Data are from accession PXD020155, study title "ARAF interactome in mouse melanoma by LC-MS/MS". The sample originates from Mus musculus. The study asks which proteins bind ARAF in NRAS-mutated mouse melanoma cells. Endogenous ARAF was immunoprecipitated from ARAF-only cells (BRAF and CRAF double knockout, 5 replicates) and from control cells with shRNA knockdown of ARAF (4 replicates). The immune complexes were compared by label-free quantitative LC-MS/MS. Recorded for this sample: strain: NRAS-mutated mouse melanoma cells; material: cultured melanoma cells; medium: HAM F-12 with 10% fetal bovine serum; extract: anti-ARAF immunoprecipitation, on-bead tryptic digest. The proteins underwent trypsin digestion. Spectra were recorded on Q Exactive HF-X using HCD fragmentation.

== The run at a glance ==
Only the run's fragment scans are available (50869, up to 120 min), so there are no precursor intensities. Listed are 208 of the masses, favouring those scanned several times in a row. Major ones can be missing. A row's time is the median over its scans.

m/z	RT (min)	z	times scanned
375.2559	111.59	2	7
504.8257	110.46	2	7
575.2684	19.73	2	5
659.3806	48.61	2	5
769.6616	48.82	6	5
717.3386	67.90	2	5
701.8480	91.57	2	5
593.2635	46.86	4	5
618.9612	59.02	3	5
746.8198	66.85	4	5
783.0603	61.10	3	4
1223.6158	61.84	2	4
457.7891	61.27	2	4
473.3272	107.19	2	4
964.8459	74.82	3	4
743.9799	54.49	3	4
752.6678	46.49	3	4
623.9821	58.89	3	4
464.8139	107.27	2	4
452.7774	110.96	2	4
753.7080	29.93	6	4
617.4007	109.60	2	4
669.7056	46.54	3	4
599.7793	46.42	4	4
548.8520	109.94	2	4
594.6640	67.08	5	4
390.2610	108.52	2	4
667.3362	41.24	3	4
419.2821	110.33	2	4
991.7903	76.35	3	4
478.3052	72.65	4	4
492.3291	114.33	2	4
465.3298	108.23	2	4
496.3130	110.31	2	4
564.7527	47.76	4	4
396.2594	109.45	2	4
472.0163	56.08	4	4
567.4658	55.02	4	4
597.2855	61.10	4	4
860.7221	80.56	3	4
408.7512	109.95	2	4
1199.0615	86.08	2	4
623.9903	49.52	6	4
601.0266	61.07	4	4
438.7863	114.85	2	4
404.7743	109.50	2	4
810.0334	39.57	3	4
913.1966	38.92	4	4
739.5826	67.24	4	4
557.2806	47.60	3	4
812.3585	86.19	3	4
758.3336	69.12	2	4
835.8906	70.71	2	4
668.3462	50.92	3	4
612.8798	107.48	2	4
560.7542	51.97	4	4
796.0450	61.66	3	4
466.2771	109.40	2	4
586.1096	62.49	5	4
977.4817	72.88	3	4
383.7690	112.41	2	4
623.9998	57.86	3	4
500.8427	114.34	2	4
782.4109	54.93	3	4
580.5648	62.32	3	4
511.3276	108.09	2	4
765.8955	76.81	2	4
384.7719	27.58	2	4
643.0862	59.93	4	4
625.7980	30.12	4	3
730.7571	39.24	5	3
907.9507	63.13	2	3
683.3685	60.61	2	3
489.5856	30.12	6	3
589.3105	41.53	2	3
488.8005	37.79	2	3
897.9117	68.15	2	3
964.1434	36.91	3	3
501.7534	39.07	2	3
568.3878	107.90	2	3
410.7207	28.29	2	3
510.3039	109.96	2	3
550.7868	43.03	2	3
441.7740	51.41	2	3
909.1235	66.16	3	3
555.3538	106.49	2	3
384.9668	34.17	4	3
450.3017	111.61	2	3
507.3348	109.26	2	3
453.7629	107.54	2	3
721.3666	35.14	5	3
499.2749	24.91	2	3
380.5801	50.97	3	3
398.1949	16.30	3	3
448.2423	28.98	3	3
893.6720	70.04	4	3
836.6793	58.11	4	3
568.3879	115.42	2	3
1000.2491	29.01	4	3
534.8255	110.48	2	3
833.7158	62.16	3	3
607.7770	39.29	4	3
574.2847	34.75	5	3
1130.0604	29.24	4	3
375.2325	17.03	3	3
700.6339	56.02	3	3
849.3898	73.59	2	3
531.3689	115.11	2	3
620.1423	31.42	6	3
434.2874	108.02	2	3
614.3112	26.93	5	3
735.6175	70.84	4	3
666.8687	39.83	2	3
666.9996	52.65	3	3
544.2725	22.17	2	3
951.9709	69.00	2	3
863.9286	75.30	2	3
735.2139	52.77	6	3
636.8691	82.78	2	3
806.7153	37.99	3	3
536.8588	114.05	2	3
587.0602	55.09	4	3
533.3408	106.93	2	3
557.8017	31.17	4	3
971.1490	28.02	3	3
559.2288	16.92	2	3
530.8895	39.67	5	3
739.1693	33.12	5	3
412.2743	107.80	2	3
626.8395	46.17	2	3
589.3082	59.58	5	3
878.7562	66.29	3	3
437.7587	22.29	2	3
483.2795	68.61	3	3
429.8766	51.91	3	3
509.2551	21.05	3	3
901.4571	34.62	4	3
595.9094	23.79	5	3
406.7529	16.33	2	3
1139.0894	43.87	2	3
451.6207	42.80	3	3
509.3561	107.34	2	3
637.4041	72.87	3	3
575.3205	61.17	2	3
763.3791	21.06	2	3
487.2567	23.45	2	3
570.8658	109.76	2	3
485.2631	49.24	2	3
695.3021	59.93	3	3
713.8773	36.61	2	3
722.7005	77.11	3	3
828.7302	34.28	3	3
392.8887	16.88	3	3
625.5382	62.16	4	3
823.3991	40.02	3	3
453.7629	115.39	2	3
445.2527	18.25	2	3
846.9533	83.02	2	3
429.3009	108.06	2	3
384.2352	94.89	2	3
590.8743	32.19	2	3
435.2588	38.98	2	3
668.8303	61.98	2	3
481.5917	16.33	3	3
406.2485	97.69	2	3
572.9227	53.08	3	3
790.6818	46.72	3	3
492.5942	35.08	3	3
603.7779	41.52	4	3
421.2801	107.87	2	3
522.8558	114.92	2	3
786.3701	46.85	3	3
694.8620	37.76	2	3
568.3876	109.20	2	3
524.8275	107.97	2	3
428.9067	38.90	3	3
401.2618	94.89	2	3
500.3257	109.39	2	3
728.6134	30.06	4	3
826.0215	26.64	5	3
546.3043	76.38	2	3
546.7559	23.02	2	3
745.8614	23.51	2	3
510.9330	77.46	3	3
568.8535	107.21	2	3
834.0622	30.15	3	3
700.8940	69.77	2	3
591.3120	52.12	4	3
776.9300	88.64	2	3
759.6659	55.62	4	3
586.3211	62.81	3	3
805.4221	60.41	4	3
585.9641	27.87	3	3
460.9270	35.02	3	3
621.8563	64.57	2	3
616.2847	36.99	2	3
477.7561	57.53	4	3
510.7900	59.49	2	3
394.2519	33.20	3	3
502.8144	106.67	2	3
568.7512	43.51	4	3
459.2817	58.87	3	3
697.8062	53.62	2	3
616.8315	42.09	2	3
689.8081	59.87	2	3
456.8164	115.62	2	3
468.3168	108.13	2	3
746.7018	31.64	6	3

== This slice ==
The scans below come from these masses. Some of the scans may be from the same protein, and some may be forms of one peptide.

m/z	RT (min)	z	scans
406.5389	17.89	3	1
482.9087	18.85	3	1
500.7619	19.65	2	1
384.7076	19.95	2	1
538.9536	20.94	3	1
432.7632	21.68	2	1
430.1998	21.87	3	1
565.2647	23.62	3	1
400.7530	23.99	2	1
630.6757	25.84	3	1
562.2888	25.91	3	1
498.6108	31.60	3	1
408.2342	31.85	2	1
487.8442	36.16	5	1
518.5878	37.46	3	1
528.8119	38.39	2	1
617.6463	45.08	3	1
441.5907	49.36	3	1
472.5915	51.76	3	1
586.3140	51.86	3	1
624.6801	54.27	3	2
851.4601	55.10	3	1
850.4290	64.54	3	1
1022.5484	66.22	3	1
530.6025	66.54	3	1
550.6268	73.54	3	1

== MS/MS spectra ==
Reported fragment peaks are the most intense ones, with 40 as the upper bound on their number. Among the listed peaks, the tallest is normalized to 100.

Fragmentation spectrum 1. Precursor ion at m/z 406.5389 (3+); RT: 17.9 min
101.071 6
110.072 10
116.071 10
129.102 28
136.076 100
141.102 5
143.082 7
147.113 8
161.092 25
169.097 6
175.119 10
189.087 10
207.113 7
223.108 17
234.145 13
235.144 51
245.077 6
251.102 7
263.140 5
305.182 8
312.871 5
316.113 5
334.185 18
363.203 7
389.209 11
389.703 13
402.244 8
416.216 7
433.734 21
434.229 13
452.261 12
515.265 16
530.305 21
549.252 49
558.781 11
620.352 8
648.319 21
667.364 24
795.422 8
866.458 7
Peak identities: 136.076 immonium Y, 161.092 a2, 667.364 y5, 433.734 y7^2, 530.305 y4, 334.185 y5^2, 223.108 internal SY-28, 515.265 y8^2, 389.703 y6-17^2, 558.781 y9^2, 189.087 b2, 110.072 immonium H, 175.119 y1, 795.422 y6, 402.244 y3, 251.102 internal SY, 866.458 y7, 101.071 immonium Q
Candidate sequences:
* TSYAQHQQVR: 0.99
From: Small ribosomal subunit protein eS1 (Rps3a, P97351)

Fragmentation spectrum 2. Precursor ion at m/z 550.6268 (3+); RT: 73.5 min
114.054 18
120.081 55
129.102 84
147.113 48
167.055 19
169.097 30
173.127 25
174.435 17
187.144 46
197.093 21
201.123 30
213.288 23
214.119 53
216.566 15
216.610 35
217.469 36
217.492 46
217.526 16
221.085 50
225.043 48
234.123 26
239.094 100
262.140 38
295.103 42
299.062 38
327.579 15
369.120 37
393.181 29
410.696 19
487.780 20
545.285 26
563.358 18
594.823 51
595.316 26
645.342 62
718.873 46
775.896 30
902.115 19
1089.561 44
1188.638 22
Peak identities: 129.102 y1-18, 645.342 y11^2, 120.081 immonium F, 214.119 b2, 594.823 y10^2, 147.113 y1, 718.873 y12^2, 1089.561 y9, 262.140 y2, 775.896 y13^2, 393.181 y3, 545.285 y9^2, 1188.638 y10, 197.093 y3^2, 487.780 y8^2
Candidate sequences:
* VNFTVDQIRAIMDK: 0.99
From: Elongation factor 2 (Eef2, P58252)

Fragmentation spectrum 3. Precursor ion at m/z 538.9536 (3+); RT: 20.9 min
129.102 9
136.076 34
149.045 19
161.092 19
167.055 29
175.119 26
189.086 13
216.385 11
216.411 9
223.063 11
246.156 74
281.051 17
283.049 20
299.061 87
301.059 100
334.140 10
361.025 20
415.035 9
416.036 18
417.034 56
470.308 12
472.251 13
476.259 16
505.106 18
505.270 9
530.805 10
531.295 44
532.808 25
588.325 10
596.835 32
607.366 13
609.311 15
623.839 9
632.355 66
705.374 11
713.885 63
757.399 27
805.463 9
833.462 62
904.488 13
Relative to scan 1, the neutral mass is about 397.24 Da heavier. Shared peaks include that scan's b2 and y1. Moved by the same mass, divided by the ion's charge: that scan's y5^2 to 532.808 (y8^2 here), y7^2 to 632.355 (y10^2 here), y8^2 to 713.885 (y11^2 here), y9^2 to 757.399 (y12^2 here).
Peak identities: 632.355 y10^2, 713.885 y11^2, 136.076 immonium Y, 596.835 y9^2, 757.399 y12^2, 175.119 y1, 532.808 y8^2, 161.092 a2, 476.259 y11^3, 189.086 b2, 705.374 y11-17^2, 334.140 b3-18, 588.325 y9-17^2, 623.839 y10-17^2, 505.270 y12^3
Candidate sequences:
* TSYAQHQQVRQIR: 0.99
From: Small ribosomal subunit protein eS1 (Rps3a, P97351)
Likely co-fragmented peptide: SLLRHPEAR/2 at m/z 539.81, with 246.156 y2, 470.308 b4, 472.251 y4, 607.366 b5, 609.311 y5, 833.462 b7

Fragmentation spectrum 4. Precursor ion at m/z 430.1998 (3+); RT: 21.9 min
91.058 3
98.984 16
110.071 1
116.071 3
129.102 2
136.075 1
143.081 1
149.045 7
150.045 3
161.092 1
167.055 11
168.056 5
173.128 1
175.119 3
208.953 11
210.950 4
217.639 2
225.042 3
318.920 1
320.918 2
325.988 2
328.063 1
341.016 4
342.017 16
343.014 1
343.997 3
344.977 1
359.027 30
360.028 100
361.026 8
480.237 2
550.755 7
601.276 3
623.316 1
Peak identities: 550.755 y8^2, 175.119 y1, 601.276 y9^2, 161.092 a2, 110.071 immonium H
Candidate sequences:
* STGWREHMER: 0.90
From: GRB10-interacting GYF protein 2 (Gigyf2, Q6Y7W8)

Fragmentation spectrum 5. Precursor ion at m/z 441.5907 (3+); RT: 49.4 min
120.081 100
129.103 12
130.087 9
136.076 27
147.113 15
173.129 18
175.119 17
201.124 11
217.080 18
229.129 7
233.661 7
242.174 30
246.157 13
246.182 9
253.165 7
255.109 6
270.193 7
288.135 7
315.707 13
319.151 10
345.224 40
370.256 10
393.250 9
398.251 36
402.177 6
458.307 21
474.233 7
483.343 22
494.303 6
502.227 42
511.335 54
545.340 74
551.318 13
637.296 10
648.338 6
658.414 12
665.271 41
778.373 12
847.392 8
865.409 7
Peak identities: 120.081 immonium F, 511.335 b4, 398.251 b3, 483.343 a4, 147.113 y1, 551.318 y5, 129.103 y1-18, 370.256 a3, 246.182 y2, 393.250 y3, 130.087 y1-17, 270.193 b2, 253.165 b2-17, 494.303 y4, 648.338 y6-17
Candidate sequences:
* LRQIFNGTFVK: 0.99
From: Large ribosomal subunit protein uL30 (Rpl7, P14148)
Likely co-fragmented peptide: TRDEYLSLVAR/3 at m/z 441.57, with 175.119 y1, 246.157 y2, 345.224 y3, 458.307 y4, 502.227 b4, 545.340 y5, 778.373 b6, 865.409 b7

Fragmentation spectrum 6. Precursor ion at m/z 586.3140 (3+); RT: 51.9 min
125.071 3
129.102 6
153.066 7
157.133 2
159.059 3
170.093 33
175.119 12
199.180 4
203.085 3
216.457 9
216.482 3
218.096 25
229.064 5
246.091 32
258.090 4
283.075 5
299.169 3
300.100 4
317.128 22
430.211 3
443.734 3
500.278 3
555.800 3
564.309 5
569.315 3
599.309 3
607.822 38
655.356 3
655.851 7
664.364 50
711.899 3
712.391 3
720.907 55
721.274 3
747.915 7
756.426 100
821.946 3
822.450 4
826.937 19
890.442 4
Peak identities: 756.426 y13^2, 720.907 y12^2, 664.364 y11^2, 607.822 y10^2, 246.091 b2, 218.096 a2, 317.128 b3, 175.119 y1, 747.915 y13-17^2, 655.851 y11-17^2, 564.309 y9^2, 229.064 b2-17, 300.100 b3-17, 822.450 y14^2 M+1, 711.899 y12-18^2, 821.946 y14^2, 203.085 internal MA, 655.356 y11-18^2, 712.391 y12-17^2, 430.211 b4, 500.278 y8^2, 443.734 y7^2, 599.309 y10-17^2, 569.315 y5-17
Candidate sequences:
* NMALLSQLYHSPARR: 0.99
From: ELAV-like protein 1 (Elavl1, P70372)

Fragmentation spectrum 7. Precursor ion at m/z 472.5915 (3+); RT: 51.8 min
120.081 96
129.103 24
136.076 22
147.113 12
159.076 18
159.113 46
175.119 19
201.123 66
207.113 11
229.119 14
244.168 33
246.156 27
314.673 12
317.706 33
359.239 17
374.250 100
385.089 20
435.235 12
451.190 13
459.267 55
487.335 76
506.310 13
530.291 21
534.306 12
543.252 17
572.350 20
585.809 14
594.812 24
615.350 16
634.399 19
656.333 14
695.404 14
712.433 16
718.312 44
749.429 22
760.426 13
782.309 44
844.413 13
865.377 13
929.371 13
Peak identities: 459.267 y4, 572.350 y5, 175.119 y1, 159.076 a2, 543.252 b5, 615.350 y11^2, 656.333 b6, 760.426 y7, 844.413 b8
Candidate sequences:
* DAERAISTLNGLR: 0.99
From: ELAV-like protein 1 (Elavl1, P70372)

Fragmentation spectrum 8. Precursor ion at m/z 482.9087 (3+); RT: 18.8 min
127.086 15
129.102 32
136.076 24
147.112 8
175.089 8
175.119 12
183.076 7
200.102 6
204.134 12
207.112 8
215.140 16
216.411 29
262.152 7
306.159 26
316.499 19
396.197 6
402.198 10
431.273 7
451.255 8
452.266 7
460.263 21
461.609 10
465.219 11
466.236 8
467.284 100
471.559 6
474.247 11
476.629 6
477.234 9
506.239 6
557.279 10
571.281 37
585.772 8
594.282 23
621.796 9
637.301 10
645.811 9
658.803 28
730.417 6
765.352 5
Peak identities: 571.281 b9^2, 658.803 y10-17^2, 306.159 y2, 594.282 y9-17^2, 215.140 a2, 175.119 y1, 474.247 y7^2, 402.198 y9^3, 477.234 precursor-17^3, 506.239 y4, 396.197 y6^2
Candidate sequences:
* LEQERREAEMR: 0.99
From: GRB10-interacting GYF protein 2 (Gigyf2, Q6Y7W8)

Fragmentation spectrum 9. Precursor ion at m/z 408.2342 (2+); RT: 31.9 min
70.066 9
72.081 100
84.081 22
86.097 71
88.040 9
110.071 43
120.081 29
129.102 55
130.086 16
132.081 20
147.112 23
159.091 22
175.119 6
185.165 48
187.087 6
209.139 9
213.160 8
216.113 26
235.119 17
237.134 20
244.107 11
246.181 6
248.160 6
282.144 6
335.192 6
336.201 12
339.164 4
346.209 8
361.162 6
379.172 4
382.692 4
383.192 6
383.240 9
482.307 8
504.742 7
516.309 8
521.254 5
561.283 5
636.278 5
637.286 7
Peak identities: 86.097 immonium L/I, 129.102 y1-18, 147.112 y1, 84.081 immonium K-17, 130.086 y1-17, 346.209 y3, 516.309 y5, 282.144 b3-18, 339.164 b4-18
Candidate sequences:
* EGLGLAQK: 0.60
From: CCR4-NOT transcription complex subunit 3 (Cnot3, Q8K0V4), if the peptide is right

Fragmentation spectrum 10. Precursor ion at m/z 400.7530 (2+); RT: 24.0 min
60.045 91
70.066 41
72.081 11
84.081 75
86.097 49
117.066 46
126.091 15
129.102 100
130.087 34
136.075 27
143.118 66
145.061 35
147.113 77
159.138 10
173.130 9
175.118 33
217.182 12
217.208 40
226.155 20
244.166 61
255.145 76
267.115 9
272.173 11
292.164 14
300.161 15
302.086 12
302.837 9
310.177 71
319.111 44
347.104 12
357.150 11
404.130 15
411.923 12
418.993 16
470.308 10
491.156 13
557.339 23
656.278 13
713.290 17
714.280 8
Peak identities: -
Candidate sequences: unassigned

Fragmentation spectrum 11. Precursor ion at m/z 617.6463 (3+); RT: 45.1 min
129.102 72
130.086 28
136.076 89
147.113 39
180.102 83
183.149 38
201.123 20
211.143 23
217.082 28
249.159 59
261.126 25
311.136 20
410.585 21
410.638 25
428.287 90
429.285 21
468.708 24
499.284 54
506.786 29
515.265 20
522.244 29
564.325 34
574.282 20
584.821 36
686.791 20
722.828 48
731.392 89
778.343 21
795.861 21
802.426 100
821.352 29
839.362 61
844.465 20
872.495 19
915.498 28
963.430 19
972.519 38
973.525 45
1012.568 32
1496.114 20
Peak identities: 802.426 y8, 731.392 y7, 129.102 y1-18, 839.362 b9, 147.113 y1, 1012.568 y10, 522.244 b6, 506.786 y10^2, 821.352 b9-18, 130.086 y1-17, 915.498 y9, 468.708 b10^2
Candidate sequences:
* GNHGGVTSEPLAGGLVEEK: 0.90
From: Nuclear receptor coactivator 6 (Ncoa6, Q9JL19)

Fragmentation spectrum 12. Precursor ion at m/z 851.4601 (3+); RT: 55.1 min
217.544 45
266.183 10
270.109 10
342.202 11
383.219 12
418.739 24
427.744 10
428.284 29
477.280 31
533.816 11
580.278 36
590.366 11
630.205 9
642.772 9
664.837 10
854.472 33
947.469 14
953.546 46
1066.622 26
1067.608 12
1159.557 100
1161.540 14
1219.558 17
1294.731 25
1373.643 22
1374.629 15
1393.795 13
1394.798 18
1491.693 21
Peak identities: 1159.557 y11, 953.546 b10, 580.278 y11^2, 854.472 b9, 477.280 b10^2, 1066.622 b11, 1294.731 b13, 418.739 b9-18^2, 1373.643 y13, 1394.798 b14 M+1, 947.469 y9, 1393.795 b14, 383.219 b8-18^2, 533.816 b11^2, 342.202 internal LLD, 590.366 b12^2, 427.744 b9^2
Candidate sequences:
* RLVGQGATAVLLDVPDSEGEAQAKK: 0.90
From: 3-hydroxyacyl-CoA dehydrogenase type-2 (Hsd17b10, A2AFQ2)

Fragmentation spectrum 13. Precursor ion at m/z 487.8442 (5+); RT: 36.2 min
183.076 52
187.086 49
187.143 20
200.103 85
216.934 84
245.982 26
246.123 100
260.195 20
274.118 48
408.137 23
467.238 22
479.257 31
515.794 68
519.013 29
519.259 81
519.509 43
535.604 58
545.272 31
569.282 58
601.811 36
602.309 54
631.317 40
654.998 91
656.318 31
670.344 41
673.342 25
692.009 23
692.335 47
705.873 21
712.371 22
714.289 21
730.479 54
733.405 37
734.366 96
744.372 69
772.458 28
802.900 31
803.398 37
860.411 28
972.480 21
Peak identities: 246.123 a2, 734.366 y15^2, 654.998 y20^3, 200.103 internal AQ, 515.794 y10^2, 535.604 y16^3, 569.282 y17^3, 602.309 y18^3, 274.118 b2, 670.344 y13^2, 631.317 y19^3, 803.398 y16^2 M+1, 601.811 y12^2, 802.900 y16^2, 705.873 y14^2
Candidate sequences:
* SWAQASVTHGAHGDGGRASNLLSR: 0.90
From: Protein PRRC2A (Prrc2a, Q7TSC1)

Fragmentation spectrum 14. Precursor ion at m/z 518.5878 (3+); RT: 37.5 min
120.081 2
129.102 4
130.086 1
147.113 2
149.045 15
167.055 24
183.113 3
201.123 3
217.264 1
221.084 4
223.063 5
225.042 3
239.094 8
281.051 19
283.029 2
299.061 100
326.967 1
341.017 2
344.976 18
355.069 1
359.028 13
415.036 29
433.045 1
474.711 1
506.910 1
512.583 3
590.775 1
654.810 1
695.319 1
Peak identities: 129.102 y1-18, 512.583 precursor-18^3, 201.123 a2, 147.113 y1, 654.810 y11-17^2, 130.086 y1-17, 474.711 b8-18^2, 695.319 b12-18^2, 590.775 y10-17^2
Candidate sequences:
* EVQTNDLKEVVNK plus a calcium ion in place of two protons (+37.947 Da), site not determined: 0.40
From: Small ribosomal subunit protein eS1 (Rps3a, P97351), if the peptide is right

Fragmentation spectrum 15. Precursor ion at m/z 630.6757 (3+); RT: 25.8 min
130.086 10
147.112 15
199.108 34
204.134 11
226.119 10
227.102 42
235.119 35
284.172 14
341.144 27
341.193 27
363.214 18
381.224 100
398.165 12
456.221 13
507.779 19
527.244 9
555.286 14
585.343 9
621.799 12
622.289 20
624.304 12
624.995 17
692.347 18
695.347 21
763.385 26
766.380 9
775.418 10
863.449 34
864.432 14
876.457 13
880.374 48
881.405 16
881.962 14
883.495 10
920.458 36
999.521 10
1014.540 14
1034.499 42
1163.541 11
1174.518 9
Peak identities: 863.449 b16-18^2, 341.193 y3, 763.385 y7, 507.779 b9^2, 692.347 y6, 624.995 precursor-17^3, 147.112 y1, 555.286 y5, 1014.540 b9, 876.457 y8, 456.221 y4, 204.134 y2, 775.418 b14^2, 130.086 y1-17
Candidate sequences:
* KANIRNMSVIAHVDHGK: 0.99
From: Elongation factor 2 (Eef2, P58252)

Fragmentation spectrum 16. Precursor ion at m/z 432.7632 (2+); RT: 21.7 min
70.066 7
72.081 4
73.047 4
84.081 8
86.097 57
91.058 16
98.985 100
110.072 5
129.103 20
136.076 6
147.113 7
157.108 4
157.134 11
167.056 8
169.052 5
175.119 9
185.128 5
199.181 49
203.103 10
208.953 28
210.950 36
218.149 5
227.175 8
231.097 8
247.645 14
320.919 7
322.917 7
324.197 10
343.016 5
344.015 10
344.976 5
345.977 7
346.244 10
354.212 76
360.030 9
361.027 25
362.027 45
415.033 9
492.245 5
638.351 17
Peak identities: 86.097 immonium L/I, 199.181 a2, 129.103 y1-18, 638.351 y5, 346.244 y3, 84.081 immonium K-17, 227.175 b2, 147.113 y1, 136.076 immonium Y, 218.149 y2, 492.245 internal YEKA
Candidate sequences:
* LIYEKAK: 0.90
From: Large ribosomal subunit protein uL30 (Rpl7, P14148)

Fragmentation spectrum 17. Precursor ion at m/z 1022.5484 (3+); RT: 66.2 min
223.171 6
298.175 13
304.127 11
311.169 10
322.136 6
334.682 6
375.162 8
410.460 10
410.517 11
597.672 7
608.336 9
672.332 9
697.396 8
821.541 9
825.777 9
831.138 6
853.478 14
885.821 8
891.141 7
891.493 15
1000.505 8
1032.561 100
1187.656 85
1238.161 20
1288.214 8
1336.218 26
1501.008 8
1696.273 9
Peak identities: 1032.561 y20^2, 1187.656 y23^2, 1336.218 y26^2, 1238.161 y24^2, 853.478 y16^2, 298.175 internal PVT, 304.127 b3-18, 311.169 internal PNV, 672.332 b7-18, 608.336 internal PVTPNV, 375.162 b4-18, 1000.505 b10, 322.136 b3
Candidate sequences:
* FSSAPVTPNVPSSSPAPNIQTGRPLVLSSR at M+2: 0.60
From: Nuclear receptor coactivator 6 (Ncoa6, Q9JL19), if the peptide is right

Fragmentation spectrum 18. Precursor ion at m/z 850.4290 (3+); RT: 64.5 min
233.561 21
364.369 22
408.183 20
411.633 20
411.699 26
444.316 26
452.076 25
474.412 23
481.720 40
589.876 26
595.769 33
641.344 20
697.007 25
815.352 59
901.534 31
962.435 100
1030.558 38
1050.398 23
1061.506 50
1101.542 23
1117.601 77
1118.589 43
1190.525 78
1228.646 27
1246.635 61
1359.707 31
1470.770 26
Peak identities: 962.435 b9, 1190.525 b11, 1117.601 y10, 1246.635 y11, 815.352 b8, 1061.506 b10, 481.720 b9^2, 1030.558 y9, 595.769 b11^2, 901.534 y8, 1359.707 y12, 1228.646 y11-18, 444.316 y4, 1470.770 y13-18, 408.183 b8^2
Candidate sequences:
* EGRQSGEAFVELESEDDVKLALK: 0.90
From: Heterogeneous nuclear ribonucleoprotein F (Hnrnpf, Q9Z2X1)

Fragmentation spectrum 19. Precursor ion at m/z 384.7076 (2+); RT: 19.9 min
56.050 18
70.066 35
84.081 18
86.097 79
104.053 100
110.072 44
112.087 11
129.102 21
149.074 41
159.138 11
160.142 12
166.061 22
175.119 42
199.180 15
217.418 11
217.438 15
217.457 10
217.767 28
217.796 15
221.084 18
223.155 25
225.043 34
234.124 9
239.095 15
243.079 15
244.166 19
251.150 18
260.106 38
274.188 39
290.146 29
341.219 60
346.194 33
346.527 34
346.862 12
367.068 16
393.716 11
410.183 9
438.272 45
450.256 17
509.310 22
Peak identities: 104.053 immonium M, 341.219 y3, 438.272 y4, 260.106 b2, 70.066 immonium P, 509.310 y5, 129.102 y1-18, 244.166 y2, 84.081 immonium K-17, 243.079 b2-17, 410.183 b4-18
Candidate sequences:
* MQAPPPK: 0.98
From: Protein PRRC2A (Prrc2a, Q7TSC1)

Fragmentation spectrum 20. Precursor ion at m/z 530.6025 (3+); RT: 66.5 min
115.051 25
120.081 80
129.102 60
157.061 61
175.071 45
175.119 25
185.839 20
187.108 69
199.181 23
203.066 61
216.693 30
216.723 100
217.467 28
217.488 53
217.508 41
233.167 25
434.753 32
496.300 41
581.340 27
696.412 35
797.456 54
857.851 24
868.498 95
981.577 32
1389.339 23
Peak identities: 868.498 y8, 120.081 immonium F, 203.066 b2, 797.456 y7, 175.071 a2, 496.300 y4, 696.412 y6, 981.577 y9, 434.753 y8^2, 175.119 y1
Candidate sequences:
* SDGSDFLATSLHAIR: 0.99
From: Uncharacterized protein KIAA1958 homolog (Q8C4P0)

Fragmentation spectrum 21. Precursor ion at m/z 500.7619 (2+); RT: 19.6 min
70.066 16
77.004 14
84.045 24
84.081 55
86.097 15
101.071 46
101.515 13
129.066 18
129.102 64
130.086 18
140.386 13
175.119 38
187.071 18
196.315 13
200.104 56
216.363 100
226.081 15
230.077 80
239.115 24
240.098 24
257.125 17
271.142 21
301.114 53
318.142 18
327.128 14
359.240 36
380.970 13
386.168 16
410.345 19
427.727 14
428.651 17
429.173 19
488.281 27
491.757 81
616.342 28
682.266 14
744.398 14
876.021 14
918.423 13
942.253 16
Peak identities: 491.757 precursor-18^2, 101.071 a1, 175.119 y1, 359.240 y3, 616.342 y5, 488.281 y4, 240.098 b2-17, 239.115 b2-18, 84.045 immonium E-18, 257.125 b2, 386.168 internal QQE, 86.097 immonium L/I, 744.398 y6, 427.727 y7-18^2
Candidate sequences:
* QQQQEALR: 0.90
From: GRB10-interacting GYF protein 2 (Gigyf2, Q6Y7W8)

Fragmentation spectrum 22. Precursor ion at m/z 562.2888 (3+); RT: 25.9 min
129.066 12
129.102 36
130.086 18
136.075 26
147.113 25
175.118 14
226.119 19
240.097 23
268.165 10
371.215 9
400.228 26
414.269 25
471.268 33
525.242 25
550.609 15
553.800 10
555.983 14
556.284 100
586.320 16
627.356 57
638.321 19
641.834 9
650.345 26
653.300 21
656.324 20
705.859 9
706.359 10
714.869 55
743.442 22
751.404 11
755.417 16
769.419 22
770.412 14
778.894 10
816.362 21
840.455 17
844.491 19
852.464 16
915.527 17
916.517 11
Peak identities: 556.284 precursor-18^3, 627.356 y6, 714.869 y12^2, 471.268 y4, 650.345 y11^2, 136.075 immonium Y, 400.228 y3, 240.097 b2-17, 816.362 b6-17, 653.300 b5-17, 226.119 internal PQ, 586.320 y10^2, 852.464 y8, 755.417 y7, 175.118 y1, 778.894 y13^2, 268.165 internal VAP, 706.359 y12-17^2, 705.859 y12-18^2, 641.834 y11-17^2
Candidate sequences:
* QQEQRYPQGVAPQR: 0.99
From: Insulin-like growth factor 2 mRNA-binding protein 2 (Igf2bp2, Q5SF07)

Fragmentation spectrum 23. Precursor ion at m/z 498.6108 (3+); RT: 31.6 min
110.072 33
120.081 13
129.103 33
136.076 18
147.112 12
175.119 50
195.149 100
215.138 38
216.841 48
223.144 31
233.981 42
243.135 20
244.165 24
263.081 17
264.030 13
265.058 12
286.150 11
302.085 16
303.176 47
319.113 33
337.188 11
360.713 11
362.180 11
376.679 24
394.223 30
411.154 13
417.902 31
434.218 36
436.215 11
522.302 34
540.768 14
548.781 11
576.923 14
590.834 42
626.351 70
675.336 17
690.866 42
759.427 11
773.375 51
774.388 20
Peak identities: 626.351 y12^2, 175.119 y1, 303.176 y3, 590.834 y11^2, 690.866 y13^2, 215.138 a2, 522.302 y10^2, 110.072 immonium H, 417.902 y12^3, 394.223 y11^3, 243.135 b2, 675.336 y7, 360.713 b6^2, 286.150 y3-17
Candidate sequences:
* LEAHIRVPSSTAGR: 0.99
From: Insulin-like growth factor 2 mRNA-binding protein 2 (Igf2bp2, Q5SF07)

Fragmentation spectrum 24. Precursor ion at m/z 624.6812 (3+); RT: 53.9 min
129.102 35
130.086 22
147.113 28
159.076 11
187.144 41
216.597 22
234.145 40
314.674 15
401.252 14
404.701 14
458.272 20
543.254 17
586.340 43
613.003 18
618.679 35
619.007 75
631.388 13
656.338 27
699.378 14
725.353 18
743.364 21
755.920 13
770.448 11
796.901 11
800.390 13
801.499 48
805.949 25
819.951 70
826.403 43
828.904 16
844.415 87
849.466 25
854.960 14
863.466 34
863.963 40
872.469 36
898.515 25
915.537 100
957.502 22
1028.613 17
Against scan 7, this peptide measures about 456.27 Da heavier. The peaks in common include that scan's b5, b6 and b8. Moved by the same mass: that scan's y1 to 631.388 (y5 here), y4 to 915.537 (y8 here), y5 to 1028.613 (y9 here).
Peak identities: 915.537 y8, 844.415 b8, 619.007 precursor-17^3, 819.951 b15^2, 801.499 y7, 826.403 b8-18, 586.340 y16^3, 234.145 y2, 863.963 b16^2 M+1, 129.102 y1-18, 618.679 precursor-18^3, 863.466 b16^2, 147.113 y1, 656.338 b6, 898.515 y8-17, 957.502 b9, 130.086 y1-17, 743.364 b7, 458.272 y8^2, 725.353 b7-18, 1028.613 y9, 543.254 b5, 854.960 b16-17^2, 401.252 y7^2, 699.378 b13^2, 755.920 b14^2, 631.388 y5, 159.076 a2, 770.448 y14-17^2
Candidate sequences:
* DAERAISTLNGLRLQSK: 0.99
From: ELAV-like protein 1 (Elavl1, P70372)

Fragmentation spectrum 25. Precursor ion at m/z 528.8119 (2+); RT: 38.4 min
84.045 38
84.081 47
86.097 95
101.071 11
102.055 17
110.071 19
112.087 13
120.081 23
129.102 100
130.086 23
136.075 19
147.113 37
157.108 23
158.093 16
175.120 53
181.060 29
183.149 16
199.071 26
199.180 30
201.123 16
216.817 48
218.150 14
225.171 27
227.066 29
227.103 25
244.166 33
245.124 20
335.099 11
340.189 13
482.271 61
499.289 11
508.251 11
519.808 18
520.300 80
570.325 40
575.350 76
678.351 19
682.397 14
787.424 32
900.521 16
Peak identities: 86.097 immonium L/I, 520.300 precursor-17^2, 575.350 y5, 482.271 b4, 175.120 y1, 787.424 y7, 157.108 y1-18, 245.124 y2-17, 519.808 precursor-18^2, 900.521 y8, 158.093 y1-17, 682.397 b6, 112.087 immonium R-17
Candidate sequences:
* RIPDSIISR: 0.99
From: a variant or close relative of Gephyrin (Gphn, Q8BUV3)

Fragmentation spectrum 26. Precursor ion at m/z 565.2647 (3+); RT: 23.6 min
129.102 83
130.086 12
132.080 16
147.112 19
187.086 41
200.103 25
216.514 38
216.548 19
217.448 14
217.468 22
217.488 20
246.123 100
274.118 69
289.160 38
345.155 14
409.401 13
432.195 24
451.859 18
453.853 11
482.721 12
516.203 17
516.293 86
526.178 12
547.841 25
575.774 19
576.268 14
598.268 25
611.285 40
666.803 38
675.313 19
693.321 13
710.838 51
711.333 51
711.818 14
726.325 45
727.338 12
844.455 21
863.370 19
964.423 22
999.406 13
Peak identities: 246.123 a2, 274.118 b2, 710.838 y15^2, 726.325 y8, 611.285 y13^2, 289.160 y3, 666.803 y14-17^2, 200.103 internal AQ, 598.268 y6, 432.195 y9^2, 964.423 y10, 575.774 y12^2, 675.313 y14^2, 863.370 y9, 345.155 b3, 482.721 y10^2
Candidate sequences:
* SWAQASVTHGAHGDGGR: 0.99
From: Protein PRRC2A (Prrc2a, Q7TSC1)

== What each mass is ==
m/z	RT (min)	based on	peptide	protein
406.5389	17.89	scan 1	TSYAQHQQVR	Rps3a
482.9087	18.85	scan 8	LEQERREAEMR	Gigyf2
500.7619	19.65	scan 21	QQQQEALR	Gigyf2
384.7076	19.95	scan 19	MQAPPPK	Prrc2a
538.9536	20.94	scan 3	TSYAQHQQVRQIR	Rps3a
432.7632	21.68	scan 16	LIYEKAK	Rpl7
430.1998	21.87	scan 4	STGWREHMER	Gigyf2
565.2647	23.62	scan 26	SWAQASVTHGAHGDGGR	Prrc2a
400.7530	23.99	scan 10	unassigned	-
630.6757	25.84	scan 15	KANIRNMSVIAHVDHGK	Eef2
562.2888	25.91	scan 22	QQEQRYPQGVAPQR	Igf2bp2
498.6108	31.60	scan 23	LEAHIRVPSSTAGR	Igf2bp2
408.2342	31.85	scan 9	EGLGLAQK (uncertain)	Cnot3, if the peptide is right
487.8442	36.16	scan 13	SWAQASVTHGAHGDGGRASNLLSR	Prrc2a
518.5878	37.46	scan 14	EVQTNDLKEVVNK with a calcium ion in place of two protons (+37.947 Da) (unlocalised) (only a guess)	Rps3a, if the peptide is right
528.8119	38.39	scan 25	RIPDSIISR	a variant or close relative of Gphn
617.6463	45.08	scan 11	GNHGGVTSEPLAGGLVEEK	Ncoa6
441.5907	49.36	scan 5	LRQIFNGTFVK	Rpl7
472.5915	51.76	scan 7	DAERAISTLNGLR	Elavl1
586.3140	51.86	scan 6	NMALLSQLYHSPARR	Elavl1
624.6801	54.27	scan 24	DAERAISTLNGLRLQSK	Elavl1
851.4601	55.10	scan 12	RLVGQGATAVLLDVPDSEGEAQAKK	Hsd17b10
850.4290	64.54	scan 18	EGRQSGEAFVELESEDDVKLALK	Hnrnpf
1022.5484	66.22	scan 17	FSSAPVTPNVPSSSPAPNIQTGRPLVLSSR at M+2 (uncertain)	Ncoa6, if the peptide is right
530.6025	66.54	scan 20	SDGSDFLATSLHAIR	Uncharacterized protein KIAA1958 homolog (Q8C4P0)
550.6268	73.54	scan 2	VNFTVDQIRAIMDK	Eef2

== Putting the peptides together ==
- Scans 1 and 3: 2 peptides of Small ribosomal subunit protein eS1 (Rps3a, P97351). These scans cover residues 153-165 of its 264 residues. Scan 14 may belong here too.
- Scans 2 and 15: 2 peptides of Elongation factor 2 (Eef2, P58252). These scans cover residues 2-32 of its 858 residues.
- Scans 4, 8 and 21: 3 peptides of GRB10-interacting GYF protein 2 (Gigyf2, Q6Y7W8). These scans cover residues 243-252, 738-748 and 901-908 of its 1291 residues.
- Scans 5 and 16: 2 peptides of Large ribosomal subunit protein uL30 (Rpl7, P14148). These scans cover residues 71-77 and 136-146 of its 270 residues.
- Scans 6, 7 and 24: 3 peptides of ELAV-like protein 1 (Elavl1, P70372). These scans cover residues 73-89 and 192-206 of its 326 residues.
- Scans 13, 19 and 26: 3 peptides of Protein PRRC2A (Prrc2a, Q7TSC1). These scans cover residues 141-164 and 879-885 of its 2158 residues.
- Scans 22 and 23: 2 peptides of Insulin-like growth factor 2 mRNA-binding protein 2 (Igf2bp2, Q5SF07). These scans cover residues 503-516 and 577-590 of its 592 residues.